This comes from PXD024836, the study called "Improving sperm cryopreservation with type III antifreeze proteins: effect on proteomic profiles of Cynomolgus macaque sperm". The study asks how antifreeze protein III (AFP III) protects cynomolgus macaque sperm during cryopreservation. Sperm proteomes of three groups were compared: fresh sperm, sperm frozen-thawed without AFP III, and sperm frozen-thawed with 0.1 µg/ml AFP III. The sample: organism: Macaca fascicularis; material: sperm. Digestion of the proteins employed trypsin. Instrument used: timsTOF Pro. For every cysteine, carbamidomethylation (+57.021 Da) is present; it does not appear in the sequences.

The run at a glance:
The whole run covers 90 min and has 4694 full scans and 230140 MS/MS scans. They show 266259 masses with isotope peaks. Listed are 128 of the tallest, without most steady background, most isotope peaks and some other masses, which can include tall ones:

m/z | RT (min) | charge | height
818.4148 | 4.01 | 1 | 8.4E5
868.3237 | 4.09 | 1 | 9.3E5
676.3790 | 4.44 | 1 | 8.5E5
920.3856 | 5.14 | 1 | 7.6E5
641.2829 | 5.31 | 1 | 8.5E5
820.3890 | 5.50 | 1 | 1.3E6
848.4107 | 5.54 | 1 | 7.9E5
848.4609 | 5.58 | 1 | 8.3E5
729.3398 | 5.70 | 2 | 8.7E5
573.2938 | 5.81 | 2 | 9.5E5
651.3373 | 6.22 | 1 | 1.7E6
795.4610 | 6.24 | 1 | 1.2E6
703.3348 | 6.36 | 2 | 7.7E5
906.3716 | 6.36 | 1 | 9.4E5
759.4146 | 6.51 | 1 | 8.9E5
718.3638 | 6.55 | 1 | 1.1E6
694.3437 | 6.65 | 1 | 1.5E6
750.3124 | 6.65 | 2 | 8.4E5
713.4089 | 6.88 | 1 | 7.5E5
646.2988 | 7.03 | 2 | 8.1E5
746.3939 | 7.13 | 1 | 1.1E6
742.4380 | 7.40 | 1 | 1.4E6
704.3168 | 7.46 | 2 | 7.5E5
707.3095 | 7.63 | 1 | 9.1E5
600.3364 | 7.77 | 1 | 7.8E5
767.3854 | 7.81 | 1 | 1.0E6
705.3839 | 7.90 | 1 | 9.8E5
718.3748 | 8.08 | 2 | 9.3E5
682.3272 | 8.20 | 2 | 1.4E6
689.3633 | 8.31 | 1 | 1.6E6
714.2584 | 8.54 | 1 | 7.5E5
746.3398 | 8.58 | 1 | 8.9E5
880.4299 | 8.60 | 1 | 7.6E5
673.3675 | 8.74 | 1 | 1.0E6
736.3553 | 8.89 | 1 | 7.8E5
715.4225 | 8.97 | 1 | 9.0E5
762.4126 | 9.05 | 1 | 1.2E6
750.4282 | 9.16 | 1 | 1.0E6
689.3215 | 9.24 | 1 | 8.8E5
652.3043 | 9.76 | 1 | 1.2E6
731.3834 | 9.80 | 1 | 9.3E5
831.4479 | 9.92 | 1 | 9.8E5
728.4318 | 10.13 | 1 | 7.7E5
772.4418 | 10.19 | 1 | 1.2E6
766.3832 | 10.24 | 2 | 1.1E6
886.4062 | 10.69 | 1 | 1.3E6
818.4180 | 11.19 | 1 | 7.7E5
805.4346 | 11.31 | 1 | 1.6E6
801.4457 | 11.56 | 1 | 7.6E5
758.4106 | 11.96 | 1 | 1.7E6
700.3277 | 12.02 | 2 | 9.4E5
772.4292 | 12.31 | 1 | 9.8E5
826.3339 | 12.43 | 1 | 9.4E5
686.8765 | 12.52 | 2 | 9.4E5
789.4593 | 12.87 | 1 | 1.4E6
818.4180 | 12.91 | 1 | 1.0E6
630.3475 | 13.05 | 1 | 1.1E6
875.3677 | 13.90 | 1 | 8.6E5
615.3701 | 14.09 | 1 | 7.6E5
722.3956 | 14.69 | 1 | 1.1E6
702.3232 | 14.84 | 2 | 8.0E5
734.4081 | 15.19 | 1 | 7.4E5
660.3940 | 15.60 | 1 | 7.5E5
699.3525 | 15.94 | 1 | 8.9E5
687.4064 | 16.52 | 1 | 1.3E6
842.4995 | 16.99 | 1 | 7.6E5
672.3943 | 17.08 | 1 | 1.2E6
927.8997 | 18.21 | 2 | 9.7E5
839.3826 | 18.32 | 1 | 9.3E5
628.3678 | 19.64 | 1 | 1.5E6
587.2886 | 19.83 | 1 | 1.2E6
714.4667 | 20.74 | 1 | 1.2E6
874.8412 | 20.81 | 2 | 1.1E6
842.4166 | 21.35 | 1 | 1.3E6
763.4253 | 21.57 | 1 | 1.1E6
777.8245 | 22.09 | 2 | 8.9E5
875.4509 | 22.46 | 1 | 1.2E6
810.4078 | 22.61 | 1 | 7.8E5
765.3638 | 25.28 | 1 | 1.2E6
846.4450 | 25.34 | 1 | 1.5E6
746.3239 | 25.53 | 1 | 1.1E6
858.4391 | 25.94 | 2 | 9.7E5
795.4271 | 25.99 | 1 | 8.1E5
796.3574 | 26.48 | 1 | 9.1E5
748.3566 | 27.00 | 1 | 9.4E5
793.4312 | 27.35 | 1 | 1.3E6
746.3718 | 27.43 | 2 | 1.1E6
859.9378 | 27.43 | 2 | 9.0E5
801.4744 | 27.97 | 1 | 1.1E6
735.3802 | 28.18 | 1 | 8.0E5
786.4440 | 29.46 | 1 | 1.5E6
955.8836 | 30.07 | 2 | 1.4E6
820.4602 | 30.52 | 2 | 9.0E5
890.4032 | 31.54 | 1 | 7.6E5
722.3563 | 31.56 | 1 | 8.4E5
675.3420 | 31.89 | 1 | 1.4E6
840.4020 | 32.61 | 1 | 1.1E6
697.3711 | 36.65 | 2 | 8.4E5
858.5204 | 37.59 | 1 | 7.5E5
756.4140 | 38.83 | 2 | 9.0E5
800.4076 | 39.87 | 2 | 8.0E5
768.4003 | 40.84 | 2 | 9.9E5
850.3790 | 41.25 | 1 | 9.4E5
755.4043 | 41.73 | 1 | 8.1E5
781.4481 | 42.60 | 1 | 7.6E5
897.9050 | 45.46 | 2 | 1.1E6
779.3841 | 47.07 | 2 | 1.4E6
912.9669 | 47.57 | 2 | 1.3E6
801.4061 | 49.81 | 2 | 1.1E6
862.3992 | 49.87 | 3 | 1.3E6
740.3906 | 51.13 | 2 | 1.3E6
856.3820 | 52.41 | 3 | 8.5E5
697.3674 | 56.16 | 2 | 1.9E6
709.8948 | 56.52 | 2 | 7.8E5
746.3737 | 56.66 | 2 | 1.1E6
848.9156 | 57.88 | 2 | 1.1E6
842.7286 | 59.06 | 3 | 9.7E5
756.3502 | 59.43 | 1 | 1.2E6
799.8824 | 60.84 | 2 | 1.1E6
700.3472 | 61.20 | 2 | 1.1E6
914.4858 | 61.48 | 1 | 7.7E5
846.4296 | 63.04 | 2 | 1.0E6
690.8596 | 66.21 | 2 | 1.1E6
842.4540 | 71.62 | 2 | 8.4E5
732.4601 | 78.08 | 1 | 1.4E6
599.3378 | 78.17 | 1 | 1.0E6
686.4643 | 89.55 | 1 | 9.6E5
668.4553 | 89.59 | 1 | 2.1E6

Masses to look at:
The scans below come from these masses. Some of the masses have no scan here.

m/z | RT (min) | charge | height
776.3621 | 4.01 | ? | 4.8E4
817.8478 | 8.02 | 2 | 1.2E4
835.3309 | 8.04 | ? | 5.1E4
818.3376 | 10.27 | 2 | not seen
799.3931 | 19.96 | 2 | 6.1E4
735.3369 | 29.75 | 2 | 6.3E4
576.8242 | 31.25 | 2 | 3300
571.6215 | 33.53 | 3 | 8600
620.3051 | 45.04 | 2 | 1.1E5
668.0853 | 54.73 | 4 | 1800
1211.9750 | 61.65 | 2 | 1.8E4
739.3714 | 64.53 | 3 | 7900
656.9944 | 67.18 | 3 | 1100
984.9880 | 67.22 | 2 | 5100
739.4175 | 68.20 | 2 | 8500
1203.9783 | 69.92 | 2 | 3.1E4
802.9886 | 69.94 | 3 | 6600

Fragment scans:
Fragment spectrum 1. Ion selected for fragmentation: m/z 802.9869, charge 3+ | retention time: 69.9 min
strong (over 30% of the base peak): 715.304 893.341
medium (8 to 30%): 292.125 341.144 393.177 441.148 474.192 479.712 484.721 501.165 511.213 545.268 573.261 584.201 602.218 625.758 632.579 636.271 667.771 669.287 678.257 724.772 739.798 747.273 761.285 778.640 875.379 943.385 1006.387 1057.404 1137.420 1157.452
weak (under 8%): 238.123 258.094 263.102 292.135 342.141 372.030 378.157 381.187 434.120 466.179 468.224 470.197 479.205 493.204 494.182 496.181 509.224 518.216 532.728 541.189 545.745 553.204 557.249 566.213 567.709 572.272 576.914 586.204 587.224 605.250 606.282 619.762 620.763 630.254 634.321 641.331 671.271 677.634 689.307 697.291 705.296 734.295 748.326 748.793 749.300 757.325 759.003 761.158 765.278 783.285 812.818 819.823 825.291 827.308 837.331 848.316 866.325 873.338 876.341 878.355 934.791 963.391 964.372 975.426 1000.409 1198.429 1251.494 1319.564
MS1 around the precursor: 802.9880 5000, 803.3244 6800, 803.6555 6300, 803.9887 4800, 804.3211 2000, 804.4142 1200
Assignments: 263.102 -> b2+, 292.135 -> y2+, 341.144 -> internal-PNE, 393.177 -> y3+, 474.192 -> b4+, 545.268 -> a5+, 553.204 -> y4+, 573.261 -> b5+, 602.218 -> internal-PNECT, 630.254 -> internal-PVCGTD, 715.304 -> internal-PNECTL, 873.338 -> b8-H2O+, 893.341 -> y7+, 1006.387 -> b9+, 1137.420 -> b10+, 1157.452 -> y9+
Shortlist:
- DFNPVCGTDMITYPNECTLC - very high, 99%

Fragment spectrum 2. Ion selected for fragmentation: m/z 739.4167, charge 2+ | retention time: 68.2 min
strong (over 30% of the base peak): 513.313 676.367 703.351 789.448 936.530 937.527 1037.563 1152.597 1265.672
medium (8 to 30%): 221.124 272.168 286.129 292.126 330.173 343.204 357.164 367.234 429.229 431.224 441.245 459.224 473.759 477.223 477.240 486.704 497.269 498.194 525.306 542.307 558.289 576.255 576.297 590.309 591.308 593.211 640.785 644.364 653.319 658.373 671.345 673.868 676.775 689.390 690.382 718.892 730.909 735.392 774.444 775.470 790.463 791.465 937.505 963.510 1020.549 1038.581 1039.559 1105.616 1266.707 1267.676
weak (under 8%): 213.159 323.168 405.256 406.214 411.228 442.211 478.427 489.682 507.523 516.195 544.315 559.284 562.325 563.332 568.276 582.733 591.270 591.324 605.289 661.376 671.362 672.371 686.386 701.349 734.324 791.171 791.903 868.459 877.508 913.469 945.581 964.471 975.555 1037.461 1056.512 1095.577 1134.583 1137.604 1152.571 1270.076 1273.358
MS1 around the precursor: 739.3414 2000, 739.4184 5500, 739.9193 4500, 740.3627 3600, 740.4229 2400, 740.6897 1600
Assignments: 213.159 -> b2+, 272.168 -> y2+, 429.229 -> internal-VLDT, 513.313 -> y4+, 542.307 -> b5+, 568.276 -> y9-NH3++, 671.362 -> b6-H2O+, 673.868 -> y11-H2O++, 676.367 -> y5+, 689.390 -> b6+, 730.909 -> prec-NH3++, 789.448 -> y6+, 936.530 -> y7+, 1020.549 -> y8-NH3+, 1037.563 -> y8+, 1134.583 -> y9-H2O+, 1152.597 -> y9+, 1265.672 -> y10+
Shortlist:
- IVLDTFIYQIPR - very high, 99%

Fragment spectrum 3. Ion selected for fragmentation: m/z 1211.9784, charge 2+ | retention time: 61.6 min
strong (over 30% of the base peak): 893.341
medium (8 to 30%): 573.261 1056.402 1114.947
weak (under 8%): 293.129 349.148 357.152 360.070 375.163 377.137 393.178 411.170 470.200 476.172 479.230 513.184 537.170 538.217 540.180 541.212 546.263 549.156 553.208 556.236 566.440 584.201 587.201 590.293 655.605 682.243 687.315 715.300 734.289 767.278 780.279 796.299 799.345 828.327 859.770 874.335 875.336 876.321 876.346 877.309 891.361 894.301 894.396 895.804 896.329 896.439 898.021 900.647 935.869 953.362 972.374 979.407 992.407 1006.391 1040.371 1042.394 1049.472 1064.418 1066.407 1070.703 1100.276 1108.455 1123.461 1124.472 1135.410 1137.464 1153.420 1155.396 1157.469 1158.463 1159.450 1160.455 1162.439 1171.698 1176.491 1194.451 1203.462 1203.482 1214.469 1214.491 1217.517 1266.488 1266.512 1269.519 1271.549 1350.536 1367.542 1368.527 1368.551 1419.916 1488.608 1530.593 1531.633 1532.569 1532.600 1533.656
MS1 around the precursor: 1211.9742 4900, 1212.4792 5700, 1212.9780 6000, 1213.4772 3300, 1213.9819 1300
Relative to scan 1, this peptide measures about 16.00 Da heavier. Recurring here: scan 1's b5+, b9+, y3+, y4+, y7+ and y9+. Moved by the same mass: that scan's b10+ to 1153.420.
Assignments: 349.148 -> a3+, 375.163 -> y3-H2O+, 377.137 -> b3+, 393.178 -> y3+, 553.208 -> y4+, 556.236 -> b5-NH3+, 573.261 -> b5+, 682.243 -> y5+, 715.300 -> b6-H2O+, 796.299 -> y6+, 874.335 -> b8-NH3+, 875.336 -> y7-H2O+, 876.321 -> y7-NH3+, 891.361 -> b8+, 893.341 -> y7+, 1006.391 -> b9+, 1056.402 -> y8+, 1135.410 -> b10-H2O+, 1153.420 -> b10+, 1157.469 -> y9+, 1203.482 -> prec-NH3++, 1266.512 -> b11+, 1350.536 -> b12-NH3+, 1367.542 -> b12+, 1368.551 -> b12+ iso1, 1530.593 -> b13+, 1532.600 -> y12+
Shortlist:
- DFNPVCGTDM(ox)ITYPNECTLC - very high, 99%

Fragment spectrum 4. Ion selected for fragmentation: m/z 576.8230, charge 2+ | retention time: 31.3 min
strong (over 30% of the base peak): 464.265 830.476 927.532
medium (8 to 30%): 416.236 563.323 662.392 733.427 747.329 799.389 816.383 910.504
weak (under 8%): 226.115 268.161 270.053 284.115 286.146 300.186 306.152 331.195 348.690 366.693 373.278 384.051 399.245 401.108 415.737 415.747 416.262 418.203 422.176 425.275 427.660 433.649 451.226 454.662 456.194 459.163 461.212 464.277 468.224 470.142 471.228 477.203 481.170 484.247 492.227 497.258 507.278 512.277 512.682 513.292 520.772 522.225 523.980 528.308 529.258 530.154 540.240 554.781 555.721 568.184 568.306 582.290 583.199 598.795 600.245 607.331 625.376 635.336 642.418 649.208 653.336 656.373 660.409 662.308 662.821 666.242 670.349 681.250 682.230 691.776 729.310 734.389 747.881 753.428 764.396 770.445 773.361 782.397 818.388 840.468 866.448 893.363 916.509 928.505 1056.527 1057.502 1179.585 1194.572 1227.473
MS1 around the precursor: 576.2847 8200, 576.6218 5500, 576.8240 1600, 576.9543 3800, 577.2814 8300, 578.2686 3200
Assignments: 226.115 -> b2+, 268.161 -> internal-PAV, 286.146 -> y2-NH3+, 415.747 -> y7++, 416.262 -> y3+, 464.277 -> y8++, 528.308 -> y9++, 563.323 -> y4+, 568.306 -> prec-NH3++, 656.373 -> internal-PAVFLQ, 662.392 -> y5+, 733.427 -> y6+, 830.476 -> y7+, 910.504 -> y8-NH3+, 927.532 -> y8+
Shortlist:
- PQPPAVFLQR - very high, 99%

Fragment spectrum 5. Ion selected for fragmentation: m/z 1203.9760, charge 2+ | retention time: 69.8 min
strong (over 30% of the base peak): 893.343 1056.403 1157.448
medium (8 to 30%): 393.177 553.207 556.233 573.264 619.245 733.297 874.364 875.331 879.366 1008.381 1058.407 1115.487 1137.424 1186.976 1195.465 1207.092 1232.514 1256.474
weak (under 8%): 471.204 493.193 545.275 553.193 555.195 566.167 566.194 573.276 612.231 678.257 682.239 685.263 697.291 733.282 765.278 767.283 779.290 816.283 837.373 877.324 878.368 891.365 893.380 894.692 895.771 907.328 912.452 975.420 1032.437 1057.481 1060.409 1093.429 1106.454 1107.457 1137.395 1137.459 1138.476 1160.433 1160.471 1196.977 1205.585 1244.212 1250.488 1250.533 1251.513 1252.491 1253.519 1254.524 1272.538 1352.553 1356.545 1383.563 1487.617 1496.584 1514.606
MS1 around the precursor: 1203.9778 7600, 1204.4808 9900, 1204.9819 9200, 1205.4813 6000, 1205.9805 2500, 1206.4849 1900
Same neutral mass as scan 1, in a different charge state and at about the same time. Shared peaks include that scan's b5+, b10+, y3+, y4+, y7+ and y9+.
Assignments: 393.177 -> y3+, 553.207 -> y4+, 556.233 -> b5-NH3+, 573.264 -> b5+, 682.239 -> y5+, 733.297 -> b6+, 875.331 -> y7-H2O+, 891.365 -> b8+, 893.343 -> y7+, 1056.403 -> y8+, 1137.424 -> b10+, 1157.448 -> y9+, 1195.465 -> prec-NH3++, 1232.514 -> b11-H2O+, 1250.488 -> b11+, 1253.519 -> y10-NH3+, 1254.524 -> y10-NH3+ iso1, 1383.563 -> y11-H2O+, 1496.584 -> b13-H2O+, 1514.606 -> b13+
Shortlist:
- DFNPVCGTDMITYPNECTLC - high, 90%

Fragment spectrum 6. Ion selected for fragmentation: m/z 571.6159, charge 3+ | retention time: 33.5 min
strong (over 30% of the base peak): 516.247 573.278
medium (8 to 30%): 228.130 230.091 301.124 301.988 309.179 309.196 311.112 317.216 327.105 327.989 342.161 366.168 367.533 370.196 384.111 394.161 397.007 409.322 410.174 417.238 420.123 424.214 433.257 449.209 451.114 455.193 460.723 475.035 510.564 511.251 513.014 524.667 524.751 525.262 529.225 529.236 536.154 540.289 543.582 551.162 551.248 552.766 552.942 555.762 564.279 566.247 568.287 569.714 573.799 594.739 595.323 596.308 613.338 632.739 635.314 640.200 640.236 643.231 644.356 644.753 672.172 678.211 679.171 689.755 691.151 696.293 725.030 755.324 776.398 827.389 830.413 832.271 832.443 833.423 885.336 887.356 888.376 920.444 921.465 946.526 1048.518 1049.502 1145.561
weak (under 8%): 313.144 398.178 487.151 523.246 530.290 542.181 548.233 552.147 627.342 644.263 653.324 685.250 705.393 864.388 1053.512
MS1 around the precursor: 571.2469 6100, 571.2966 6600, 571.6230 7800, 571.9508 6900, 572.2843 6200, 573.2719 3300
Assignments: 398.178 -> internal-PWN, 455.193 -> b4+, 460.723 -> y8++, 516.247 -> y9-NH3++, 524.751 -> y9++, 540.289 -> a5+, 551.248 -> b5-NH3+, 564.279 -> y10-H2O++, 568.287 -> b5+, 573.278 -> y10++, 595.323 -> y5-H2O+, 596.308 -> y5-NH3+, 613.338 -> y5+, 776.398 -> y6+, 833.423 -> y7+, 920.444 -> y8+, 1048.518 -> y9+, 1145.561 -> y10+
Shortlist:
- GPWNLPQSGYSHLTR - high, 90%

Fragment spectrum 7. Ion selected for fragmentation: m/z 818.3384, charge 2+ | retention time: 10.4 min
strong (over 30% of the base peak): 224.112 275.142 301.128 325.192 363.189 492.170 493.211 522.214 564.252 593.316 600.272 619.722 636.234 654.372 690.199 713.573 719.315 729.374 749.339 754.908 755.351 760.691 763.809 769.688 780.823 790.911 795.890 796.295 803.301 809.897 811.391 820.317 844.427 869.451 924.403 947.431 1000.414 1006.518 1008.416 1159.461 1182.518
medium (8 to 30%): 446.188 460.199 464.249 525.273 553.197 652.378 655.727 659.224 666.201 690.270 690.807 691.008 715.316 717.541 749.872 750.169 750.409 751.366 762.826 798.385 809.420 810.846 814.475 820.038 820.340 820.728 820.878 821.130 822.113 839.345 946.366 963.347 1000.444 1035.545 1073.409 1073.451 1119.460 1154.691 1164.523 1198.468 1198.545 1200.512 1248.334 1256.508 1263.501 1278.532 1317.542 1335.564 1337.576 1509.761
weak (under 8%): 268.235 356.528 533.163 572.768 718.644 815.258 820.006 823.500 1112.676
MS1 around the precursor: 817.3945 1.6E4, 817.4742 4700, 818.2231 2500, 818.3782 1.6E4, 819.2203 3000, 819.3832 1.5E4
Assignments: no ion series assigned
Shortlist: none found

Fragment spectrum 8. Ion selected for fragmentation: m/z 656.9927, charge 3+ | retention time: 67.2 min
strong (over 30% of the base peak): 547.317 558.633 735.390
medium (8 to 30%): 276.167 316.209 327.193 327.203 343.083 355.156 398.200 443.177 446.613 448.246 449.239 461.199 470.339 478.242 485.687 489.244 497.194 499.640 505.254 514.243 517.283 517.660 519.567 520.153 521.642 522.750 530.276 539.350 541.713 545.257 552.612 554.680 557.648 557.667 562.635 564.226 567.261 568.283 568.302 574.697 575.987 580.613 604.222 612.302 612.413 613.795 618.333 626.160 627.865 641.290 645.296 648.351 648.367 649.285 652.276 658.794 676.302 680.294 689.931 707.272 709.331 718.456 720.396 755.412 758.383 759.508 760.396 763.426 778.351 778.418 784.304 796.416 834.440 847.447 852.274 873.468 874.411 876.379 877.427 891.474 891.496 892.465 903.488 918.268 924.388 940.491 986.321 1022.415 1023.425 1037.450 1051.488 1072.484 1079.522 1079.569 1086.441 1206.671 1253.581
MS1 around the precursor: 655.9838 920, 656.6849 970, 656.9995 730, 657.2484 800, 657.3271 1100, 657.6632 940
Assignments: 276.167 -> y2+, 327.203 -> b3+, 448.246 -> y4+, 547.317 -> y5+, 648.367 -> y6+, 735.390 -> y7+, 758.383 -> b7-NH3+, 873.468 -> y9-H2O+, 891.496 -> y9+, 1079.569 -> y11+
Shortlist:
- NVIMFLGDGMGVSTVTATR - high, 90%

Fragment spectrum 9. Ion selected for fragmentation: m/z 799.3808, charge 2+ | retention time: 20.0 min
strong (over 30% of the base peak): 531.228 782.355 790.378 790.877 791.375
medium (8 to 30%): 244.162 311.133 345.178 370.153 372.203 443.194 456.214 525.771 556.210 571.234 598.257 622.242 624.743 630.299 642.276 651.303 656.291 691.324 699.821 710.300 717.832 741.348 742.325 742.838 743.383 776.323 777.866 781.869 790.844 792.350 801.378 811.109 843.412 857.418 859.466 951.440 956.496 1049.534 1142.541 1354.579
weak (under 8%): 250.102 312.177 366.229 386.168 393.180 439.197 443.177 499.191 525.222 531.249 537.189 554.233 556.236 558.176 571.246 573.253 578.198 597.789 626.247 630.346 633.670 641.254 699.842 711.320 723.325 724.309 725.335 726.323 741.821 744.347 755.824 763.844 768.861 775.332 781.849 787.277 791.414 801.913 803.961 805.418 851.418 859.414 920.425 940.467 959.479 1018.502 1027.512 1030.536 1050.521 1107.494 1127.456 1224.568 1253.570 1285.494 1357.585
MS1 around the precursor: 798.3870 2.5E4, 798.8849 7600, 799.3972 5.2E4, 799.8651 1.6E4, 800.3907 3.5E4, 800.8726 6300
Assignments: 311.133 -> b3-NH3+, 439.197 -> b4-NH3+, 456.214 -> b4+, 531.228 -> y4+, 571.246 -> b5+, 630.299 -> y5+, 642.276 -> b6+, 691.324 -> y12-NH3++, 699.842 -> y12++, 717.832 -> b13-NH3++, 723.325 -> b7-H2O+, 724.309 -> b7-NH3+, 726.323 -> b13++, 741.348 -> b7+, 743.383 -> y6+, 790.378 -> prec-H2O++, 790.877 -> prec-NH3++, 791.375 -> prec-NH3++ iso1, 857.418 -> y7+, 951.440 -> b9-NH3+, 956.496 -> y8+, 1027.512 -> y9+, 1049.534 -> b10-H2O+, 1050.521 -> b10-NH3+, 1142.541 -> y10+, 1253.570 -> y11-NH3+
Shortlist:
- QAQQDAVNIVCHSK - very high, 99%

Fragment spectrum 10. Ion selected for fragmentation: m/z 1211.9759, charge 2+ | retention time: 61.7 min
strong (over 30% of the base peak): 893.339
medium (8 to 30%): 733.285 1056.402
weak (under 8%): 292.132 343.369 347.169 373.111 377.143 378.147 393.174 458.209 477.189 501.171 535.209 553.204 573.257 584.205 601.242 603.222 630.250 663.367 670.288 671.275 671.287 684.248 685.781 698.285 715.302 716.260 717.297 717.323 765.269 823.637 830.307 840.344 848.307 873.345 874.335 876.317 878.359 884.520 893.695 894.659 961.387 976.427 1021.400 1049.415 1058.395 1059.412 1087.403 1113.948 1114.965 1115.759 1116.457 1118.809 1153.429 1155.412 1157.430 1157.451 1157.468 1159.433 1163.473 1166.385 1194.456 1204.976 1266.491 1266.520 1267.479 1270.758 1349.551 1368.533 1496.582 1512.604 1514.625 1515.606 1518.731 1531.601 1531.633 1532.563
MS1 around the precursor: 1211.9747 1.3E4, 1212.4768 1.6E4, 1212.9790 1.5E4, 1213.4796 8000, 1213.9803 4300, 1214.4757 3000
Same precursor as scan 3 and at about the same time. Shared peaks include that scan's b5+, b10+, b11+, y3+, y4+, y7+, y8+ and y9+.
Assignments: 292.132 -> y2+, 377.143 -> b3+, 393.174 -> y3+, 501.171 -> internal-PNEC, 535.209 -> y4-H2O+, 553.204 -> y4+, 573.257 -> b5+, 630.250 -> internal-PVCGTD, 715.302 -> internal-PNECTL, 716.260 -> b6-NH3+, 733.285 -> b6+, 873.345 -> b8-H2O+, 874.335 -> b8-NH3+, 876.317 -> y7-NH3+, 893.339 -> y7+, 1056.402 -> y8+, 1153.429 -> b10+, 1157.468 -> y9+, 1266.520 -> b11+, 1349.551 -> b12-H2O+, 1512.604 -> b13-H2O+, 1514.625 -> y12-H2O+, 1515.606 -> y12-NH3+, 1532.563 -> y12+
Shortlist:
- DFNPVCGTDM(ox)ITYPNECTLC - very high, 99%

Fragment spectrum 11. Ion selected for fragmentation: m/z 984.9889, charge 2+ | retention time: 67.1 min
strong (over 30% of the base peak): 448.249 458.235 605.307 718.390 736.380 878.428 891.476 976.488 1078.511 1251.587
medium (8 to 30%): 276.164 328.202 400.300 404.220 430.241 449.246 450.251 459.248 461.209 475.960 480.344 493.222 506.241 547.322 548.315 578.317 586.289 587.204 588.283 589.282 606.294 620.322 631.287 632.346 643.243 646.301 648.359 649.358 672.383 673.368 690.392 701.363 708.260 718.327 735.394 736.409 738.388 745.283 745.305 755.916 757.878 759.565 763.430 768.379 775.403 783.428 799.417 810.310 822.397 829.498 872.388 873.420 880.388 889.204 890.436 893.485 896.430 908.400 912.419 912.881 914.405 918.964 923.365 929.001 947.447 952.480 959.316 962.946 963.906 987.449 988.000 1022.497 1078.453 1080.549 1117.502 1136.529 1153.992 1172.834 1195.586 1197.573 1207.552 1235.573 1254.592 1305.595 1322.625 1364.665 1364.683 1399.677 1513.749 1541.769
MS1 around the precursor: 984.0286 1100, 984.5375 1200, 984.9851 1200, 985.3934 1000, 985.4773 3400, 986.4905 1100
Same neutral mass as scan 8, in a different charge state and at about the same time. Shared peaks include that scan's y2+, y4+, y5+, y6+, y7+ and y9+.
Assignments: 276.164 -> y2+, 430.241 -> y4-H2O+, 448.249 -> y4+, 458.235 -> b4+, 547.322 -> y5+, 588.283 -> b5-NH3+, 589.282 -> y12-NH3++, 605.307 -> b5+, 648.359 -> y6+, 690.392 -> a6+, 701.363 -> b6-NH3+, 718.390 -> b6+, 735.394 -> y7+, 775.403 -> b7+, 873.420 -> b8-NH3+, 878.428 -> y17++, 890.436 -> b8+, 891.476 -> y9+, 918.964 -> y18-H2O++, 947.447 -> b9+, 976.488 -> prec-NH3++, 1078.511 -> b10+, 1117.502 -> b11-H2O+, 1251.587 -> y13+, 1364.683 -> y14+
Shortlist:
- NVIMFLGDGMGVSTVTATR - very high, 99%

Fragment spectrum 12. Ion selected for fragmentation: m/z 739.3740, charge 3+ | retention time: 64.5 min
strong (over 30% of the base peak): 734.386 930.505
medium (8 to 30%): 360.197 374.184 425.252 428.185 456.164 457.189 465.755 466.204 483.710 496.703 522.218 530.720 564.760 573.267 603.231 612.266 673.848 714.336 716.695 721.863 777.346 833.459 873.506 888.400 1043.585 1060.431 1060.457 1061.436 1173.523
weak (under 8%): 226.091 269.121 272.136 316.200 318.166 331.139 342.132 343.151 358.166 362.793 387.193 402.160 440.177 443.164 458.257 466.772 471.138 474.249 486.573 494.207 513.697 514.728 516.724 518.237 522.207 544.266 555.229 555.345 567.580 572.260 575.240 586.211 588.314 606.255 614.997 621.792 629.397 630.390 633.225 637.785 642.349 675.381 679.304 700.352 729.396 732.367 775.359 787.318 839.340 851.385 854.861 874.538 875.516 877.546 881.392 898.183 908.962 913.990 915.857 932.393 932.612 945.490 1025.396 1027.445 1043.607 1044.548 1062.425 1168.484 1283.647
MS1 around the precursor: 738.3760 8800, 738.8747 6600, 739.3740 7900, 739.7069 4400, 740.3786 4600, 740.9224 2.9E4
Assignments: 272.136 -> b3-H2O+, 360.197 -> y3+, 465.755 -> y8++, 466.204 -> b8++, 474.249 -> y4+, 522.218 -> b9-NH3++, 530.720 -> b9++, 734.386 -> y6+, 833.459 -> y7+, 930.505 -> y8+, 1043.607 -> y9+, 1060.457 -> b9+, 1173.523 -> b10+
Shortlist:
- FAADHFNQEILPVFLNANR - high, 90%

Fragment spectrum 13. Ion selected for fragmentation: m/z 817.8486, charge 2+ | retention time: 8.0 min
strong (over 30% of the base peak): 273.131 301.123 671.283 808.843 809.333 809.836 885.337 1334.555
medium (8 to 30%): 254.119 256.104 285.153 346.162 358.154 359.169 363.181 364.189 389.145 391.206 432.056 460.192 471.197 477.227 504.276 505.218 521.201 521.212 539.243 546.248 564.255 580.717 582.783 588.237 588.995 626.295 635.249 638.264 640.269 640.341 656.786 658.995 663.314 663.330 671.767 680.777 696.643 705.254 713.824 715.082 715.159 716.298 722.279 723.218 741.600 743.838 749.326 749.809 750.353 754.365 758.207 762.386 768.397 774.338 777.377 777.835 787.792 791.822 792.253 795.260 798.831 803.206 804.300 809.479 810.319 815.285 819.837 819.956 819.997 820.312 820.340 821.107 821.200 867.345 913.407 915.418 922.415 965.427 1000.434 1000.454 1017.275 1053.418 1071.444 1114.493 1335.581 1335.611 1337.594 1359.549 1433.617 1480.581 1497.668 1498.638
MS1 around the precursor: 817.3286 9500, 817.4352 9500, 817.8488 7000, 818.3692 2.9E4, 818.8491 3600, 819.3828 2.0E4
Assignments: 273.131 -> a2+, 301.123 -> b2+, 346.162 -> y3-NH3+, 358.154 -> b3+, 363.181 -> y3+, 460.192 -> y4-NH3+, 477.227 -> y4+, 521.212 -> b4+, 546.248 -> y5-H2O+, 564.255 -> y5+, 635.249 -> b5+, 663.330 -> y6+, 671.283 -> b12-H2O++, 671.767 -> b12-NH3++, 705.254 -> b6-NH3+, 722.279 -> b6+, 749.326 -> y13++, 750.353 -> y7+, 808.843 -> prec-H2O++, 809.333 -> prec-NH3++, 809.836 -> prec-NH3++ iso1, 867.345 -> b7-H2O+, 885.337 -> b7+, 913.407 -> y8+, 1000.454 -> y9+, 1053.418 -> b9-H2O+, 1071.444 -> b9+, 1114.493 -> y10+, 1334.555 -> y12+, 1359.549 -> b12+, 1497.668 -> y13+
Shortlist:
- HYGYNSYSVSNSEK - very high, 99%

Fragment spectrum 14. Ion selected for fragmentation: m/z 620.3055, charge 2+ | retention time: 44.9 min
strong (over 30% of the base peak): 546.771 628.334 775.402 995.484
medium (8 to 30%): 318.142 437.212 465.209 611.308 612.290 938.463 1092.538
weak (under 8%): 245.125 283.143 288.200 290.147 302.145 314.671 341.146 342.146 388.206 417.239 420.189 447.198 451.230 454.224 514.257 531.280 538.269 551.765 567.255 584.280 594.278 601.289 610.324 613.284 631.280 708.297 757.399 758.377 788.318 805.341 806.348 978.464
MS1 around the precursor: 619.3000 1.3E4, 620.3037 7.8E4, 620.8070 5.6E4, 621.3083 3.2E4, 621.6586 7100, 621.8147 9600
Assignments: 245.125 -> b2+, 288.200 -> y2+, 302.145 -> b3+, 314.671 -> y5++, 318.142 -> internal-PGY, 388.206 -> y6++, 417.239 -> y3+, 437.212 -> a4+, 447.198 -> b4-H2O+, 454.224 -> internal-PNEL, 465.209 -> b4+, 514.257 -> y4-NH3+, 531.280 -> y4+, 546.771 -> y9++, 610.324 -> y5-H2O+, 611.308 -> prec-H2O++, 628.334 -> y5+, 757.399 -> y6-H2O+, 758.377 -> y6-NH3+, 775.402 -> y6+, 806.348 -> b7-NH3+, 938.463 -> y7+, 978.464 -> y8-NH3+, 995.484 -> y8+, 1092.538 -> y9+
Shortlist:
- FPGYFPNELR - very high, 99%

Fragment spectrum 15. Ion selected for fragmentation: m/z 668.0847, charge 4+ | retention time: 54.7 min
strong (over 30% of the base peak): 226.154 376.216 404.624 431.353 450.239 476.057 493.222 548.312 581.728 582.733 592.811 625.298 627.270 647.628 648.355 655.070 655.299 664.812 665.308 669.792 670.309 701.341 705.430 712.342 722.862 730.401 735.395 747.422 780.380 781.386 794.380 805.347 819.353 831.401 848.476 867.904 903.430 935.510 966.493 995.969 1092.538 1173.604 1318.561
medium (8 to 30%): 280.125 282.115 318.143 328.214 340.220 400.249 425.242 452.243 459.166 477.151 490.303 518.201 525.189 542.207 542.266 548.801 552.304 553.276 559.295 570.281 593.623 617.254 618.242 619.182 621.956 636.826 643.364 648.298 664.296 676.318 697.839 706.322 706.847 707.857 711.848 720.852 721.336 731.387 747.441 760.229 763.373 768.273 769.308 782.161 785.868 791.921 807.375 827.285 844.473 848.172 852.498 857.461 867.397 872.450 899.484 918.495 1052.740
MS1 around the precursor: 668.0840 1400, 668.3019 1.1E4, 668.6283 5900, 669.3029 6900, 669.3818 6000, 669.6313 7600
Assignments: 282.115 -> internal-HGS, 376.216 -> y4+, 542.266 -> b5-NH3+, 559.295 -> b5+, 643.364 -> y6-NH3+, 655.299 -> b12-H2O++, 664.296 -> b12++, 711.848 -> b13-H2O++, 712.342 -> b13-NH3++, 720.852 -> b13++, 730.401 -> y7-NH3+, 735.395 -> y14-NH3++, 747.441 -> y7+, 785.868 -> b14-NH3++, 794.380 -> b14++, 805.347 -> b7+, 848.476 -> y8+, 867.904 -> b15++, 918.495 -> y9-NH3+, 935.510 -> y9+
Shortlist:
- LKGEMMDLQHGSLFFSTSK(carb)ITAGK - very low, 35%

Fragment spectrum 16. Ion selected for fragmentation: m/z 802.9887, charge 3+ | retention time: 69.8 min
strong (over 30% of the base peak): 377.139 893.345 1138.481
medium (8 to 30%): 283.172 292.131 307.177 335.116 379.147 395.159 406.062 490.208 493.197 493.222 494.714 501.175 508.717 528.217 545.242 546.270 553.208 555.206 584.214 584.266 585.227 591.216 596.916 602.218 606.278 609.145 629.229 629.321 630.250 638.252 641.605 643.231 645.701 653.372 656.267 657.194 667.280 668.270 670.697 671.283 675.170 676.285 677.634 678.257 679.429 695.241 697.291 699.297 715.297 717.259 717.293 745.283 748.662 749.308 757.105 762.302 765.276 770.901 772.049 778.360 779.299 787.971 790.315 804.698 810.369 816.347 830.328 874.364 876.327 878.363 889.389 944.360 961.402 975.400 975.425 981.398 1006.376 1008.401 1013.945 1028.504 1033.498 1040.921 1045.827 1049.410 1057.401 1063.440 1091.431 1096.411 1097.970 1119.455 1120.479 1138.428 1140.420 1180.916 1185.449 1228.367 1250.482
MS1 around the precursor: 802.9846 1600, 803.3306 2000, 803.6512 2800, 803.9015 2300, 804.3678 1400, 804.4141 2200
Same precursor as scan 1 and at about the same time. Shared peaks include that scan's y2+, y4+ and y7+.
Assignments: 292.131 -> y2+, 377.139 -> b3+, 553.208 -> y4+, 790.315 -> b7+, 893.345 -> y7+, 1140.420 -> y9-NH3+
Shortlist:
- DFNPVCGTDMITYPNECTLC - high, 90%

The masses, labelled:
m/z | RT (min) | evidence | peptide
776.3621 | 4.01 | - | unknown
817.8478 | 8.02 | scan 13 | HYGYNSYSVSNSEK
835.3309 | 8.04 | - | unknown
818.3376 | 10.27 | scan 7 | unknown
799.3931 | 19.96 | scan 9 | QAQQDAVNIVCHSK
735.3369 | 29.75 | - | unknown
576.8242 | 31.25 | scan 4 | PQPPAVFLQR
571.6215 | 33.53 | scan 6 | GPWNLPQSGYSHLTR
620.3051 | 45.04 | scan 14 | FPGYFPNELR
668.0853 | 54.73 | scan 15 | LKGEMMDLQHGSLFFSTSK(carb)ITAGK (only a guess)
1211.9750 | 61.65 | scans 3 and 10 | DFNPVCGTDM(ox)ITYPNECTLC
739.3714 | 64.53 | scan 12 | FAADHFNQEILPVFLNANR
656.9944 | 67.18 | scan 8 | NVIMFLGDGMGVSTVTATR
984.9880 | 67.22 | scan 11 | NVIMFLGDGMGVSTVTATR
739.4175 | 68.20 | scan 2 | IVLDTFIYQIPR
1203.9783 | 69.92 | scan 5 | DFNPVCGTDMITYPNECTLC
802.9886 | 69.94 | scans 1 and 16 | DFNPVCGTDMITYPNECTLC